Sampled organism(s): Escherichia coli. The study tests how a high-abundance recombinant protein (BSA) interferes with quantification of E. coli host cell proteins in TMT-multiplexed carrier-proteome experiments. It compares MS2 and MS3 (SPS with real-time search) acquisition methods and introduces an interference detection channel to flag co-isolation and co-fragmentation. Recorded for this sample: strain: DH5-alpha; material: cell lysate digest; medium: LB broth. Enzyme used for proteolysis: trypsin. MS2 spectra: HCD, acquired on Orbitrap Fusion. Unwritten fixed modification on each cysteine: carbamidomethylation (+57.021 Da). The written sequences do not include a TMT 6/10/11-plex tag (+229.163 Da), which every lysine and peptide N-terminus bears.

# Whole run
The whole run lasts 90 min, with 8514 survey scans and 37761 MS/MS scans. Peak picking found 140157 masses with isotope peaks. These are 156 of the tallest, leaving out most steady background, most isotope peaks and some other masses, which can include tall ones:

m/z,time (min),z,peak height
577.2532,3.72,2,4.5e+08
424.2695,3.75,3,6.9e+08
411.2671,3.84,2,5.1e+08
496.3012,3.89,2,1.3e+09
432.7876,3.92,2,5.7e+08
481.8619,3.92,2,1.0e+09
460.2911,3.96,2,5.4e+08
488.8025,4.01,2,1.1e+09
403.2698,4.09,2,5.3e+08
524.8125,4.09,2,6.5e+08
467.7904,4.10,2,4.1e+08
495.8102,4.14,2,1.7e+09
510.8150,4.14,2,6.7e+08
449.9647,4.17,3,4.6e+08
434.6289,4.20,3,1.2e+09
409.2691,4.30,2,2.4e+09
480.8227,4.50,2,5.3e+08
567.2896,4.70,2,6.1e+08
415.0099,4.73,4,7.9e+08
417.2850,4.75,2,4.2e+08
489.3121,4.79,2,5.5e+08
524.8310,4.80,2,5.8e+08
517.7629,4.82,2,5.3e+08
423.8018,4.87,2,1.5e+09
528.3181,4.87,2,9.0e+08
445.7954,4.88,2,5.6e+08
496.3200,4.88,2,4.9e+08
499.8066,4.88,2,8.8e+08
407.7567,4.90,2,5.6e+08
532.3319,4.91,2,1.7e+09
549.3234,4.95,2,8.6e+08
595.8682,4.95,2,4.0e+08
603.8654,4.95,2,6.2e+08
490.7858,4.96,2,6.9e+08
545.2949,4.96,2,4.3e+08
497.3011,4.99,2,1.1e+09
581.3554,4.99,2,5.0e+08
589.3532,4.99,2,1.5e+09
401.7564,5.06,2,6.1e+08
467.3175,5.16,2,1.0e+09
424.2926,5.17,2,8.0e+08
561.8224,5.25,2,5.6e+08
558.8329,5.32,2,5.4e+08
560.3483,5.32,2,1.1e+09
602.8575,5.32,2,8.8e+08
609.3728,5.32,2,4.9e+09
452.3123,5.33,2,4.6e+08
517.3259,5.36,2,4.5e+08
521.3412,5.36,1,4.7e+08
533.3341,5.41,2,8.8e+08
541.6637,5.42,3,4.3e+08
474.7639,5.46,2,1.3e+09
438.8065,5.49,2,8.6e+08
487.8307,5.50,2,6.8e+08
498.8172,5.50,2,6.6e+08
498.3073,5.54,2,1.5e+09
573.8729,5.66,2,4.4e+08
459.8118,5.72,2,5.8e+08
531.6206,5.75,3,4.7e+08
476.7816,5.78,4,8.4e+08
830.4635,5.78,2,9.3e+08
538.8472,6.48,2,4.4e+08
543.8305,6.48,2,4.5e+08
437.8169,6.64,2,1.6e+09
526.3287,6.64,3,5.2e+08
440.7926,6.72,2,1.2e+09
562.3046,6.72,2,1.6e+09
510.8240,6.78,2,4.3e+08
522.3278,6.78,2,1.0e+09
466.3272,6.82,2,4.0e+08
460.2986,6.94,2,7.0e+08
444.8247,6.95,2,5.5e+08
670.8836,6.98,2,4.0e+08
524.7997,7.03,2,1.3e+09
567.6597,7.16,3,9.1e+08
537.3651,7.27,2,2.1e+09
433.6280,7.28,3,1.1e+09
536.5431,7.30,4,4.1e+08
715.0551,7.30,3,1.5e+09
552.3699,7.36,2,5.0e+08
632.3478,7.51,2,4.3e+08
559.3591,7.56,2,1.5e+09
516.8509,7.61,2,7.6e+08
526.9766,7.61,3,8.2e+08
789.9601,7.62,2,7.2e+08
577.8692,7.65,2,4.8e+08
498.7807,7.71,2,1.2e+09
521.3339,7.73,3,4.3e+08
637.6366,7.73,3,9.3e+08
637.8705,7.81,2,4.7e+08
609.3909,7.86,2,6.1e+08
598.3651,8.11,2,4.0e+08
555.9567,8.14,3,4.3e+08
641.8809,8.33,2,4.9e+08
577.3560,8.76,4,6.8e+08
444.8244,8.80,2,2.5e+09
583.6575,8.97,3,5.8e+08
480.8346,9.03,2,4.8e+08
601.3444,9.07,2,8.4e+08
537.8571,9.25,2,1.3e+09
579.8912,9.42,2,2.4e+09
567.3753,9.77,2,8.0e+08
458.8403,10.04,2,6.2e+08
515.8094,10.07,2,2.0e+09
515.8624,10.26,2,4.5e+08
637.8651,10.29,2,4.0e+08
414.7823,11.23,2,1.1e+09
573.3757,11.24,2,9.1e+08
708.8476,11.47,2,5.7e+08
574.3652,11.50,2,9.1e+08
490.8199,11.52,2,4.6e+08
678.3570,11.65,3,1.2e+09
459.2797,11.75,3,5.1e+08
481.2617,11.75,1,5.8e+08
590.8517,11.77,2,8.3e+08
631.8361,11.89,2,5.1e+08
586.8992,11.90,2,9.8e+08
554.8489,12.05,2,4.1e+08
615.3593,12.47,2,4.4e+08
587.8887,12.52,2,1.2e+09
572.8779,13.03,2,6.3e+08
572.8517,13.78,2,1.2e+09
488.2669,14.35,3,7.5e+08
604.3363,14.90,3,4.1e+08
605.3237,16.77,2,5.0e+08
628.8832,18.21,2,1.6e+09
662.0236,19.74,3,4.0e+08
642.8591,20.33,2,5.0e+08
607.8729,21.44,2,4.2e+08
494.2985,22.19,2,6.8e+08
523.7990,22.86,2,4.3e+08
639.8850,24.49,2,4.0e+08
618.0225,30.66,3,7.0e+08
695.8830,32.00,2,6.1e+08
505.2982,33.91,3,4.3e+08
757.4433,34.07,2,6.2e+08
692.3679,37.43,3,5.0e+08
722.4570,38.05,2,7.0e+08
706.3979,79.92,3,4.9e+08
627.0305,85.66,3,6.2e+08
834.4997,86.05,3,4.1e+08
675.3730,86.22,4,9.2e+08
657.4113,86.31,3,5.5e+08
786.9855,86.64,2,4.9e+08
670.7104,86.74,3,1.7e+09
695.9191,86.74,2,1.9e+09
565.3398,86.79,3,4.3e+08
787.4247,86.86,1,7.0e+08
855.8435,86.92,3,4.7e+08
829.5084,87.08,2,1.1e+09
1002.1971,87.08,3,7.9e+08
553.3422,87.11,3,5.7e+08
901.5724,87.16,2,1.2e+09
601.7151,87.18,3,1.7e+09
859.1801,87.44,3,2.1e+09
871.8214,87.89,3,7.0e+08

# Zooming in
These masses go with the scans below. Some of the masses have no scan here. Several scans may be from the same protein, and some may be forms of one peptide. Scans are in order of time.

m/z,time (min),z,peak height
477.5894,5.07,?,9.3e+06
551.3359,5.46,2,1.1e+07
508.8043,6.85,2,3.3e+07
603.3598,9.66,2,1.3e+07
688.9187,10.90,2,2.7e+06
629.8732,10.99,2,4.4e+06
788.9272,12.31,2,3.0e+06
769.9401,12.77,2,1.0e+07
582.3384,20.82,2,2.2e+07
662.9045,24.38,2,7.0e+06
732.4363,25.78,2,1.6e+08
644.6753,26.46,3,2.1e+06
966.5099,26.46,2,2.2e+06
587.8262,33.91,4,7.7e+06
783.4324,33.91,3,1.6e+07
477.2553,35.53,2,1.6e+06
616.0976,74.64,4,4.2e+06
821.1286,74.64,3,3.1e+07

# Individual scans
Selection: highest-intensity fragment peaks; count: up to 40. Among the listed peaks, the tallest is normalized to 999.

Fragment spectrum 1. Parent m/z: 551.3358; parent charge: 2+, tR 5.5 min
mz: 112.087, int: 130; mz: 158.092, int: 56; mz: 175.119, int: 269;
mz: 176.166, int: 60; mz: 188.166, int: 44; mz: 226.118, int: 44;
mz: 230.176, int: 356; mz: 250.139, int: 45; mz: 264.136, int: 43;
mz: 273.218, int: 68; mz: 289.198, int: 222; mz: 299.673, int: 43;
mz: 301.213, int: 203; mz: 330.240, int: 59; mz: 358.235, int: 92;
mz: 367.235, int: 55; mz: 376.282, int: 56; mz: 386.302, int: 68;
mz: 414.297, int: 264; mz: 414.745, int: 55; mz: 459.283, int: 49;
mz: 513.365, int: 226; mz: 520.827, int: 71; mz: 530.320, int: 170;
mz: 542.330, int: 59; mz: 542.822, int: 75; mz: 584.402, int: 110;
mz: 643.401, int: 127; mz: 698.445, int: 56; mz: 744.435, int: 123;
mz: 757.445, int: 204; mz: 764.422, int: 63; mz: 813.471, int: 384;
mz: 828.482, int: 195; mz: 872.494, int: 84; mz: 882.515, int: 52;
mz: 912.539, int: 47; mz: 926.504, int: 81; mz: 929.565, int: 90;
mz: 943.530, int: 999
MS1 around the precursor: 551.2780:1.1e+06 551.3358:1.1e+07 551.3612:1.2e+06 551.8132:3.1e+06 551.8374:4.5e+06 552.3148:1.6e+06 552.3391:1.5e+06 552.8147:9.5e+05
Candidates, best first:
1. QTALNAVR: near certain, 99%
Source protein: Probable ATP-dependent transporter SufC (sufC, P77499)
Peak labels: 175.12 (y1), 757.45 (b5), 828.48 (b6), 530.32 (b3), 112.09 (immonium R-17), 643.40 (b4), 744.44 (y7), 358.24 (b1), 542.82 (precursor-17^2+), 330.24 (a1), 542.33 (precursor-18^2+), 158.09 (y1-17), 459.28 (b2)

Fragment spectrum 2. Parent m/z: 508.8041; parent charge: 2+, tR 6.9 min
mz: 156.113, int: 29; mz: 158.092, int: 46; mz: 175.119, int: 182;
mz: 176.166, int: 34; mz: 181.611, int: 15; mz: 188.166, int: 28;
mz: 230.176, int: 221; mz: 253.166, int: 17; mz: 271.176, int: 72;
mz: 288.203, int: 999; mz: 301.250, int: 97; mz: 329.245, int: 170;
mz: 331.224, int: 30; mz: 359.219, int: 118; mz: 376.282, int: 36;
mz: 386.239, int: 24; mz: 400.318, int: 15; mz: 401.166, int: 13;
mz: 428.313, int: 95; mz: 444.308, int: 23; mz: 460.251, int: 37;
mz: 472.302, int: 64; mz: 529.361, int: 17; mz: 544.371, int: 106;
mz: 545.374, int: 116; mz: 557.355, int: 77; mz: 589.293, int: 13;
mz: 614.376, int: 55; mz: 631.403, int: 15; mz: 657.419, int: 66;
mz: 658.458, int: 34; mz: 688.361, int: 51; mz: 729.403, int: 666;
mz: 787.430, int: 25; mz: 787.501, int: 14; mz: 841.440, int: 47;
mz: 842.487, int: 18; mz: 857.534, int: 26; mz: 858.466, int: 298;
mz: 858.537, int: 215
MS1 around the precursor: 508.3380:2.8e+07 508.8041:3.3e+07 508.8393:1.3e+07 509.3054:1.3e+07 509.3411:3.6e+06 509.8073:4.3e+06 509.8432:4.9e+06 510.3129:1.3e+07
Candidates, best first:
1. VVEGDLR: near certain, 99%
Source protein: Small ribosomal subunit protein uS13 (rpsM, P0A7T1)
Peak labels: 288.20 (y2), 729.40 (b5), 175.12 (y1), 329.25 (b1), 301.25 (a1), 428.31 (b2), 557.36 (b3), 271.18 (y2-17), 614.38 (b4), 688.36 (y6), 158.09 (y1-17), 460.25 (y4), 842.49 (b6), 529.36 (a3), 400.32 (a2), 589.29 (y5), 401.17 (int(VEGD))

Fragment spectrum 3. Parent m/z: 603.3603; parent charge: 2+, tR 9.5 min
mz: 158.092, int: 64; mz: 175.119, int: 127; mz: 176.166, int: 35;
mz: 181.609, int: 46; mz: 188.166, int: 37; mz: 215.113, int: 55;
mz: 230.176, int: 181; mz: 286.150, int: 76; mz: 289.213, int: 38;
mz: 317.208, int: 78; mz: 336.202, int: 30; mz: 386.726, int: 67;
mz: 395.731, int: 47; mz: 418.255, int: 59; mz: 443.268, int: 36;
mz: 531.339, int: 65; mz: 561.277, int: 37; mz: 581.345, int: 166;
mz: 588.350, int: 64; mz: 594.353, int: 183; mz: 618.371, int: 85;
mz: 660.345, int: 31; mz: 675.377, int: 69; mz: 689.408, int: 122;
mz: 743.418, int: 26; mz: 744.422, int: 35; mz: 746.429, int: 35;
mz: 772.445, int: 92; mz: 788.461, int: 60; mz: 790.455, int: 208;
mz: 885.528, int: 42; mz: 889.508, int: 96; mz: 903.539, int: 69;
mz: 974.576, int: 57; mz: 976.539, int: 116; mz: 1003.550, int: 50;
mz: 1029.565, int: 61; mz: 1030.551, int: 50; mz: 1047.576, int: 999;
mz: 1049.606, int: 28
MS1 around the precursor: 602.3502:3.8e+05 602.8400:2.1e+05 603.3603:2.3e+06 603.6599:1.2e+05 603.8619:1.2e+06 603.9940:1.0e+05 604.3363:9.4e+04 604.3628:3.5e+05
Candidates, best first:
1. STLSATLAGR: near certain, 99%
Source protein: Probable ATP-dependent transporter SufC (sufC, P77499)
Peak labels: 790.46 (b6), 594.35 (precursor-18^2+), 175.12 (y1), 689.41 (b5), 889.51 (y9), 772.45 (b6-18), 618.37 (b4), 317.21 (b1), 286.15 (y3-17), 903.54 (b7), 675.38 (y7), 531.34 (b3), 588.35 (y6), 158.09 (y1-17), 788.46 (y8), 418.26 (b2), 974.58 (b8), 215.11 (y2-17), 885.53 (b7-18), 289.21 (a1)

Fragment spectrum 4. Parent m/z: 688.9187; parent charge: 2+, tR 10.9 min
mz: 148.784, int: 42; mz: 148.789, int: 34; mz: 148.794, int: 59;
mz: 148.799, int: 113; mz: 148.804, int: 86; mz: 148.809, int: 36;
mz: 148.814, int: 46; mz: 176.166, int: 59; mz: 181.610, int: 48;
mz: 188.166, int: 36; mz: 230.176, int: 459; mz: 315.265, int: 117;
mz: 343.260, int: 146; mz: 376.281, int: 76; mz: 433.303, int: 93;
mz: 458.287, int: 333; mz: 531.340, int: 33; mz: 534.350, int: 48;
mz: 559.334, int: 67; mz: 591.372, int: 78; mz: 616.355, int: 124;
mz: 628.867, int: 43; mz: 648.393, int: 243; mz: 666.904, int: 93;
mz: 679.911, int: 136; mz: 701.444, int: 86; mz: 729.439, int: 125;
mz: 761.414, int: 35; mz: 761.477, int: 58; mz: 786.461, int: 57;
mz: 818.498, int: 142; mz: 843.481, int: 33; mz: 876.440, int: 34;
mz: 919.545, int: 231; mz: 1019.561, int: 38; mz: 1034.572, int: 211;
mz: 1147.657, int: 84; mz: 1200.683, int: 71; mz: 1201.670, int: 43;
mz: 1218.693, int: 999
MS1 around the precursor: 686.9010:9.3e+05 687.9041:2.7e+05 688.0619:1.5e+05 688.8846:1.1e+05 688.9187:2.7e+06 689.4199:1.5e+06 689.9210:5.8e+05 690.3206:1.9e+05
Candidates, best first:
1. IESAVSQGK: likely, 65%
Source protein: HD Cas3-type domain-containing protein (ygcB, A0A9Q6ZFM4), if the peptide is right
Peak labels: 648.39 (y4), 1034.57 (y8), 343.26 (b1), 818.50 (y6), 679.91 (precursor-18^2+), 729.44 (b5), 315.27 (a1), 433.30 (y2), 701.44 (a5), 376.28 (y1), 559.33 (b3), 531.34 (a3)

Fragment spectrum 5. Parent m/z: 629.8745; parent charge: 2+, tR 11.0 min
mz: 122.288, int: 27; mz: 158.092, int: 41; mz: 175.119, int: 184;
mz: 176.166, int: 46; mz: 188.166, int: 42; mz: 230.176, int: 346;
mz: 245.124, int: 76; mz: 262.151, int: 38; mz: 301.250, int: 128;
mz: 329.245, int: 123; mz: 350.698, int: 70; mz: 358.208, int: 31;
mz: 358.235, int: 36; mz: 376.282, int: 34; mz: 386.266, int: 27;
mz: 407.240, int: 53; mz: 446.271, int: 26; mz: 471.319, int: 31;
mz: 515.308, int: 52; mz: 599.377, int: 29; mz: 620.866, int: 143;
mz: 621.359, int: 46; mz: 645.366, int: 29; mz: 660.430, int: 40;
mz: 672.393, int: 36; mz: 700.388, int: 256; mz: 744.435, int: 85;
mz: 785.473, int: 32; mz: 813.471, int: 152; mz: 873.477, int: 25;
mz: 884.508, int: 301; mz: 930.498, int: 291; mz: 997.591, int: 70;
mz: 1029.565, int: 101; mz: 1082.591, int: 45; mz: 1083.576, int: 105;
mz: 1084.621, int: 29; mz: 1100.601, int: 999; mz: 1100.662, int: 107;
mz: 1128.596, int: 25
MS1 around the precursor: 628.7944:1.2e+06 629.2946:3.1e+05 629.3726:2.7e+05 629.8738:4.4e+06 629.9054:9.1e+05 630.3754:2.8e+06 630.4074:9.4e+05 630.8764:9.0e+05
Candidates, best first:
1. VVADGVNSLR: likely, 70%
2. VVADGVNLSR: long shot, 20%
These differ by one swap of neighbours.
Source protein: Probable ATP-dependent transporter SufC (sufC, P77499), if the peptide is right
Peak labels (top candidate): 884.51 (b7), 930.50 (y9), 175.12 (y1), 620.87 (precursor-18^2+), 621.36 (precursor-17^2+), 158.09 (y1-17), 358.21 (y3-17), 1084.62 (b9), 645.37 (y6)

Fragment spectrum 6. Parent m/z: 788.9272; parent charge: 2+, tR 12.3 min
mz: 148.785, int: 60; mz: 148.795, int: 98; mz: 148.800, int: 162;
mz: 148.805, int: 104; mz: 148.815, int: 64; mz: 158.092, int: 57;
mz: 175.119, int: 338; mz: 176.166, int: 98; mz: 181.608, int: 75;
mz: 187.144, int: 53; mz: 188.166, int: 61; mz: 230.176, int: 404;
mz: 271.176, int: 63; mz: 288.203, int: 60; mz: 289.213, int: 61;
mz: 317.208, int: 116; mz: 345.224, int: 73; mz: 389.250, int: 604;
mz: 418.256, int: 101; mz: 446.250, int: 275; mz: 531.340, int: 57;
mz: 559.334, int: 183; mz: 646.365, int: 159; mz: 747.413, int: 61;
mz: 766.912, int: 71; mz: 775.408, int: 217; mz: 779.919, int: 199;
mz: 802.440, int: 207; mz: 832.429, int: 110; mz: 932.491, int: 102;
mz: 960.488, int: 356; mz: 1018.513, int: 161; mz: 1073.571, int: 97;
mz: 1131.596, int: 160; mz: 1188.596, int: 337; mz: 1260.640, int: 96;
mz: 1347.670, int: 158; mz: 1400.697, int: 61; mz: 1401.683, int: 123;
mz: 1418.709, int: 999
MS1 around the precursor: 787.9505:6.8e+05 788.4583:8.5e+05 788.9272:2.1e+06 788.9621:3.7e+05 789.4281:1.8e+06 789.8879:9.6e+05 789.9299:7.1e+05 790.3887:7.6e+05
Candidates, best first:
1. SELSEGQIDTLR: near certain, 99%
Source protein: Small ribosomal subunit protein uS13 (rpsM, P0A7T1)
Peak labels: 389.25 (y3), 960.49 (b7), 175.12 (y1), 1188.60 (b9), 446.25 (b2), 775.41 (b5), 802.44 (y7), 779.92 (precursor-18^2+), 559.33 (b3), 1018.51 (y9), 1131.60 (y10), 646.37 (b4), 317.21 (b1), 832.43 (b6), 932.49 (a7), 418.26 (a2), 1073.57 (b8), 1260.64 (y11), 271.18 (y2-17), 747.41 (a5), 288.20 (y2), 531.34 (a3), 158.09 (y1-17)

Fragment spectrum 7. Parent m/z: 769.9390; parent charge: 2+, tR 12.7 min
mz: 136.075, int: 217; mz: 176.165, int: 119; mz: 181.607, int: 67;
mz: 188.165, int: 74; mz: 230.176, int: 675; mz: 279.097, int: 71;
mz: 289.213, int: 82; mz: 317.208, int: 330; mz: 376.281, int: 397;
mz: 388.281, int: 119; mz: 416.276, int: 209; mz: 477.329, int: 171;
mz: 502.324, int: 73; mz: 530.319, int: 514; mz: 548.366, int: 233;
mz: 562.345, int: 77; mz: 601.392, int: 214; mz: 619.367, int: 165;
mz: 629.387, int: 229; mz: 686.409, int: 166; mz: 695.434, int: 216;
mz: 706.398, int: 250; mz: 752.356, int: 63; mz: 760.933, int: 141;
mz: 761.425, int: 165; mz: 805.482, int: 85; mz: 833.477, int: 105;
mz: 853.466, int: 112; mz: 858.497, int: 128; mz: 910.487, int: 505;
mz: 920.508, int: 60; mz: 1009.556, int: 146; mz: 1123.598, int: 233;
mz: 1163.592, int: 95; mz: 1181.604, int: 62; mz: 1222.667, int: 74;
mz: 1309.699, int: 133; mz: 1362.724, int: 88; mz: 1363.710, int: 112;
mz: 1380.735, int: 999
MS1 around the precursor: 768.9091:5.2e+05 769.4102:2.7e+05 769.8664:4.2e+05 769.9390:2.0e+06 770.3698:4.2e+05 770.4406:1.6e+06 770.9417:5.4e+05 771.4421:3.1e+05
Candidates, best first:
1. SVNVGFSGGEK: near certain, 99%
Source protein: Probable ATP-dependent transporter SufC (sufC, P77499)
Peak labels: 530.32 (b3), 910.49 (y7), 376.28 (y1), 317.21 (b1), 706.40 (y5), 1123.60 (y9), 629.39 (b4), 601.39 (a4), 416.28 (b2), 686.41 (b5), 761.43 (precursor-17^2+), 619.37 (y4), 1009.56 (y8), 760.93 (precursor-18^2+), 388.28 (a2), 853.47 (y6), 833.48 (b6), 1163.59 (b10), 805.48 (a6), 289.21 (a1), 562.35 (y3), 1222.67 (y10), 502.32 (a3), 920.51 (b7)

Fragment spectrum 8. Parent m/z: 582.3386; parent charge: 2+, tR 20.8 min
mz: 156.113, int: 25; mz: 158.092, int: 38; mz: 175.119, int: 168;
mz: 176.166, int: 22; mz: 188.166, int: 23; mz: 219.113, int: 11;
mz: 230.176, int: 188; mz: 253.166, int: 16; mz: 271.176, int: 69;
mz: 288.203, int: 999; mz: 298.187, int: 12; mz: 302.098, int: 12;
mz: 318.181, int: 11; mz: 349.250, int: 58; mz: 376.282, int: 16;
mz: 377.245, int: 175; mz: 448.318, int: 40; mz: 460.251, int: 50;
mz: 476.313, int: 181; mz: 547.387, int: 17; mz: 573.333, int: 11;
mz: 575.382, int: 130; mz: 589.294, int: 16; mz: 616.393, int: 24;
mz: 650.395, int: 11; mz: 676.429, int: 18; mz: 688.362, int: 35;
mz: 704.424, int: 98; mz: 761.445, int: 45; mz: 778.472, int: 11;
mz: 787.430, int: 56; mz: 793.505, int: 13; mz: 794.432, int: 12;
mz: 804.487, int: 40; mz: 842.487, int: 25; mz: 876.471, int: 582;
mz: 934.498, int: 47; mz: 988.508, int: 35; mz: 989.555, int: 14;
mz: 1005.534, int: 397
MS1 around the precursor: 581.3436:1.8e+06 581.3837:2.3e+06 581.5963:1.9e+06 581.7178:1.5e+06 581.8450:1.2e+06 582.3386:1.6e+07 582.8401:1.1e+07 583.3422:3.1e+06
Compared with scan 2, the neutral mass is about 147.07 Da heavier. Recurring here: that scan's y1, y2, y4, y5 and y6. Moved by the same mass: scan 2's b1 to 476.31 (b2 here), b2 to 575.38 (b3 here), b3 to 704.42 (b4 here), b4 to 761.45 (b5 here), b5 to 876.47 (b6 here).
Candidates, best first:
1. FVVEGDLR: near certain, 99%
Source protein: Small ribosomal subunit protein uS13 (rpsM, P0A7T1)
Peak labels: 288.20 (y2), 876.47 (b6), 476.31 (b2), 377.25 (b1), 175.12 (y1), 575.38 (b3), 704.42 (b4), 271.18 (y2-17), 349.25 (a1), 787.43 (y7), 460.25 (y4), 761.45 (b5), 448.32 (a2), 158.09 (y1-17), 688.36 (y6), 676.43 (a4), 547.39 (a3), 589.29 (y5), 989.56 (b7), 302.10 (int(EGD)), 573.33 (precursor-18^2+)

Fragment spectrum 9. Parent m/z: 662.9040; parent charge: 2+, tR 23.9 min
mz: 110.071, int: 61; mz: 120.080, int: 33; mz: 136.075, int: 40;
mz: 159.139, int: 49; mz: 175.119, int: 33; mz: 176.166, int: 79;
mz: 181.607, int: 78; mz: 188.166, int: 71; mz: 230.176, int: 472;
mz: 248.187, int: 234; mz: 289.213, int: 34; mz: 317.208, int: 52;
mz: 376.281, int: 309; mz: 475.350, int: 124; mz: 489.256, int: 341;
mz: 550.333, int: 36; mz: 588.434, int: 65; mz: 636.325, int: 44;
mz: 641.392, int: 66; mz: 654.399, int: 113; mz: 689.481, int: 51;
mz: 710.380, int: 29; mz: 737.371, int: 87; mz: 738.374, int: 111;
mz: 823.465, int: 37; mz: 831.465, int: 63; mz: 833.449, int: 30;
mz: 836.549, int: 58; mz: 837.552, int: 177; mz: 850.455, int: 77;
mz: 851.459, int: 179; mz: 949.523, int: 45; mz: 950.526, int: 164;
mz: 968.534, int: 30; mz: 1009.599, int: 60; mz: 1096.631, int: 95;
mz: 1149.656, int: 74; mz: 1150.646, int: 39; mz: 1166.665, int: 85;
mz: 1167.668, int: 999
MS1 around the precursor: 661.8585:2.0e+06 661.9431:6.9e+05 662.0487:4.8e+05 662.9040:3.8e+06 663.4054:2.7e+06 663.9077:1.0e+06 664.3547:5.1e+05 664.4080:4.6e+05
Candidates, best first:
1. SGDFTLVK: near certain, 99%
Source protein: Probable ATP-dependent transporter SufC (sufC, P77499)
Peak labels: 489.26 (b3), 376.28 (y1), 475.35 (y2), 654.40 (precursor-17^2+), 737.37 (b5), 850.46 (b6), 588.43 (y3), 836.55 (y5), 317.21 (b1), 689.48 (y4), 949.52 (b7), 636.33 (b4), 289.21 (a1), 120.08 (immonium F)

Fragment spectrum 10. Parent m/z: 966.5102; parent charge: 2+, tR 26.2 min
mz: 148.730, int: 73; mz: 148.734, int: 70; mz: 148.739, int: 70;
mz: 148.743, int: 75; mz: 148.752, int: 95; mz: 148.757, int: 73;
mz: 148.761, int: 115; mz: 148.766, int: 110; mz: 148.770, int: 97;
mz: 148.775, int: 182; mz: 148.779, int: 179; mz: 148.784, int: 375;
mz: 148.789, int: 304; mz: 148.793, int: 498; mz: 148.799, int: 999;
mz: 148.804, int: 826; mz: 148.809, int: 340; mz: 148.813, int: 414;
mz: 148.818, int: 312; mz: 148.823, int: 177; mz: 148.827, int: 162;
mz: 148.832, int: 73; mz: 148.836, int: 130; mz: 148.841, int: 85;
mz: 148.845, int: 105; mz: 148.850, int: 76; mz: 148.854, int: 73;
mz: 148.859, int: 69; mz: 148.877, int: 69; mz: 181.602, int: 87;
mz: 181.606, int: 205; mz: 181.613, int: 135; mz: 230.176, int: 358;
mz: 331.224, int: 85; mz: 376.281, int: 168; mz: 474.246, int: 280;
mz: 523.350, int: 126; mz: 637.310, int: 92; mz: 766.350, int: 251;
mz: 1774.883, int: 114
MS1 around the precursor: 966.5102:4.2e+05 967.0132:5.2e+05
Candidates, best first:
1. EDYEVTGGTVEFK: very likely, 90%
Source protein: Probable ATP-dependent transporter SufC (sufC, P77499)
Peak labels: 474.25 (b2), 766.35 (b4), 376.28 (y1), 523.35 (y2), 637.31 (b3), 331.22 (a1)

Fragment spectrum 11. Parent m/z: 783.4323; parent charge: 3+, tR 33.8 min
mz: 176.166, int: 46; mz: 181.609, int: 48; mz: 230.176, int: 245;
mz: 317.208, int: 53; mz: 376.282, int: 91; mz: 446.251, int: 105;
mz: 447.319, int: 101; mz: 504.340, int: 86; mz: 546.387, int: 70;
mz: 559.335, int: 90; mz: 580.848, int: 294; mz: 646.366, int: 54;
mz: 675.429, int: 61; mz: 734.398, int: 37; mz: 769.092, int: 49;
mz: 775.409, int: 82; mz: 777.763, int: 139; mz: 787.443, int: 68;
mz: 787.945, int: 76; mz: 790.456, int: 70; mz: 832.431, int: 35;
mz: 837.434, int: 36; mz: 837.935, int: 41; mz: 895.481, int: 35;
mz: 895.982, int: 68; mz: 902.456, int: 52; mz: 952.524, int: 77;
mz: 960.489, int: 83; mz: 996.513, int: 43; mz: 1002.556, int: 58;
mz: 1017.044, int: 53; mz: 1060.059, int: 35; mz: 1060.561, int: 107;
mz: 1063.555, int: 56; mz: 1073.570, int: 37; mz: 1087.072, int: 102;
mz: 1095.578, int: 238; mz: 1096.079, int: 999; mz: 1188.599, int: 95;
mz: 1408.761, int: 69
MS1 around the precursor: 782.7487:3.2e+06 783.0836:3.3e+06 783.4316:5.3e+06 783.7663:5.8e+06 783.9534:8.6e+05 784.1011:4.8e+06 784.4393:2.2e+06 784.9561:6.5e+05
Relative to scan 6, the neutral mass is about 771.44 Da heavier. The peaks in common include scan 6's b2, b3, b4, b5, b6, b7, b8 and b9.
Candidates, best first:
1. SELSEGQIDTLRDEVAK: near certain, 99%
Source protein: Small ribosomal subunit protein uS13 (rpsM, P0A7T1)
Peak labels: 580.85 (y8^2+), 777.76 (precursor-17^3+), 446.25 (b2), 447.32 (y2), 1188.60 (b9), 376.28 (y1), 559.34 (b3), 960.49 (b7), 775.41 (b5), 787.95 (y12^2+ M+1), 790.46 (y5), 546.39 (y3), 895.98 (y14^2+ M+1), 787.44 (y12^2+), 675.43 (y4), 646.37 (b4), 317.21 (b1), 837.94 (b13^2+ M+1), 1073.57 (b8), 837.43 (b13^2+), 832.43 (b6), 895.48 (y14^2+)

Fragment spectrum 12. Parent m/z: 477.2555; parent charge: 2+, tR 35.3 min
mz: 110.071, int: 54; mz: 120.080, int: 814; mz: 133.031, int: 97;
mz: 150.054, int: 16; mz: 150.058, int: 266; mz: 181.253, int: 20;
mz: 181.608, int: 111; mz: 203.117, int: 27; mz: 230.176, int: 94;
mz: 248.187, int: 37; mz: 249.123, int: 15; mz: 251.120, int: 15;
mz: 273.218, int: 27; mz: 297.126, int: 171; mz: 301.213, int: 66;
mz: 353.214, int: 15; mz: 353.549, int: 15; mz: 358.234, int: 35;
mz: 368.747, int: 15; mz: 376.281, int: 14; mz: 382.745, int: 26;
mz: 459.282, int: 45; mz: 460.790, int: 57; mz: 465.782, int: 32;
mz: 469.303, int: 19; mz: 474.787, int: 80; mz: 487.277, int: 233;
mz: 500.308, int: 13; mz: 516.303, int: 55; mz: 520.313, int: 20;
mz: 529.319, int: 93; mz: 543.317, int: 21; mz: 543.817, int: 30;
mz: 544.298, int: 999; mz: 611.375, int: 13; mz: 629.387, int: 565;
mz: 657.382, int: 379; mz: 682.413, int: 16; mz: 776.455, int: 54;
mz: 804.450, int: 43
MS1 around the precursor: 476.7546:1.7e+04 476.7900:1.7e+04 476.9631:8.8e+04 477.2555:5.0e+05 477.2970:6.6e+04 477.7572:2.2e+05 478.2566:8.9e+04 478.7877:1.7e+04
Candidates, best first:
1. AGEGIFM: near certain, 98%
Source protein: Probable ATP-dependent transporter SufC (sufC, P77499)
Peak labels: 544.30 (b4), 120.08 (immonium F), 629.39 (a5), 657.38 (b5), 150.06 (y1), 487.28 (b3), 297.13 (y2), 301.21 (b1), 516.30 (a4), 776.46 (a6), 459.28 (a3), 804.45 (b6), 358.23 (b2), 273.22 (a1)

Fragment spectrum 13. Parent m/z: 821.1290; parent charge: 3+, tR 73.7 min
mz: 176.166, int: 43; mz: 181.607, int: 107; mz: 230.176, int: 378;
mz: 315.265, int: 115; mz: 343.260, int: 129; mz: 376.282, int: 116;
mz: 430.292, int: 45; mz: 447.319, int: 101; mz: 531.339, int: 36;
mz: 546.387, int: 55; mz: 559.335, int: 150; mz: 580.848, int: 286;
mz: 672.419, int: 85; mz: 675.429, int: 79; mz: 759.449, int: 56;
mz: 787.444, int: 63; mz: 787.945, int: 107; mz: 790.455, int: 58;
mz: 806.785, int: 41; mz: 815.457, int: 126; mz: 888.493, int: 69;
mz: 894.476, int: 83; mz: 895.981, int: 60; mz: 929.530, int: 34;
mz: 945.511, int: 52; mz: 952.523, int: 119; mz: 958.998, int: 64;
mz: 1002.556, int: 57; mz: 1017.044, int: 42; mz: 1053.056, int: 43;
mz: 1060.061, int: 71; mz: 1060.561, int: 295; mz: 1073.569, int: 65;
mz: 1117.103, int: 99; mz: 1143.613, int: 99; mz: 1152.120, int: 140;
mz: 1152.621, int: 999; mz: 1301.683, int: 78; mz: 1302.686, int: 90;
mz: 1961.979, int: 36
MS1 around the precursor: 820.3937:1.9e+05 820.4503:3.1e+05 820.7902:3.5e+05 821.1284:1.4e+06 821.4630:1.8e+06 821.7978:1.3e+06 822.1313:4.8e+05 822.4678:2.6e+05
Compared with scan 11, the neutral mass is about 113.09 Da heavier. Recurring here: that scan's y1, y2, y3, y4, y5, y8^2+ and y12^2+. Moved by the same mass: scan 11's b1 to 430.29 (b2 here), b2 to 559.34 (b3 here), b3 to 672.42 (b4 here), b4 to 759.45 (b5 here), b5 to 888.49 (b6 here).
Candidates, best first:
1. ISELSEGQIDTLRDEVAK: near certain, 99%
Source protein: Small ribosomal subunit protein uS13 (rpsM, P0A7T1)
Peak labels: 580.85 (y8^2+), 559.34 (b3), 343.26 (b1), 815.46 (precursor-17^3+), 376.28 (y1), 315.27 (a1), 787.95 (y12^2+ M+1), 447.32 (y2), 1302.69 (b10 M+1), 672.42 (b4), 675.43 (y4), 1301.68 (b10), 1060.06 (y17^2+), 888.49 (b6), 1073.57 (b8), 787.44 (y12^2+), 790.46 (y5), 759.45 (b5), 546.39 (y3), 945.51 (b7), 430.29 (b2), 531.34 (a3), 929.53 (y6-17)

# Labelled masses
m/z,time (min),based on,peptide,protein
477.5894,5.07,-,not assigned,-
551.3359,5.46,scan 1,QTALNAVR,sufC
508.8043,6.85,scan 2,VVEGDLR,rpsM
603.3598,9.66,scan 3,STLSATLAGR,sufC
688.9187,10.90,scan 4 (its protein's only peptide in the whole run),IESAVSQGK (uncertain),"ygcB, if the peptide is right (rests on one peptide)"
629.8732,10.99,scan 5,VVADGVNSLR (uncertain),"sufC, if the peptide is right"
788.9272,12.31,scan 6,SELSEGQIDTLR,rpsM
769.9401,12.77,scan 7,SVNVGFSGGEK,sufC
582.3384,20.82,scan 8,FVVEGDLR,rpsM
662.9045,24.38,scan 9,SGDFTLVK,sufC
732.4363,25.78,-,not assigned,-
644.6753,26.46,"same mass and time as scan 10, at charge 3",EDYEVTGGTVEFK,sufC
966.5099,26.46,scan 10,EDYEVTGGTVEFK,sufC
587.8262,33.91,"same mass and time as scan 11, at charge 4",SELSEGQIDTLRDEVAK,rpsM
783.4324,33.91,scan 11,SELSEGQIDTLRDEVAK,rpsM
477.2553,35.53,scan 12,AGEGIFM,sufC
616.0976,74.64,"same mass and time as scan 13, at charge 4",ISELSEGQIDTLRDEVAK,rpsM
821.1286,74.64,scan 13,ISELSEGQIDTLRDEVAK,rpsM

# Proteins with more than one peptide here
- Scans 1, 3, 7, 9, 10 and 12: 6 peptides of Probable ATP-dependent transporter SufC (sufC, P77499). These scans cover residues 41-63, 76-82, 100-107, 141-151 and 227-234 of its 248 residues. Scan 5 may belong here too.
- Scans 2, 6, 8, 11 and 13: 5 peptides of Small ribosomal subunit protein uS13 (rpsM, P0A7T1). These scans cover residues 45-70 of its 118 residues.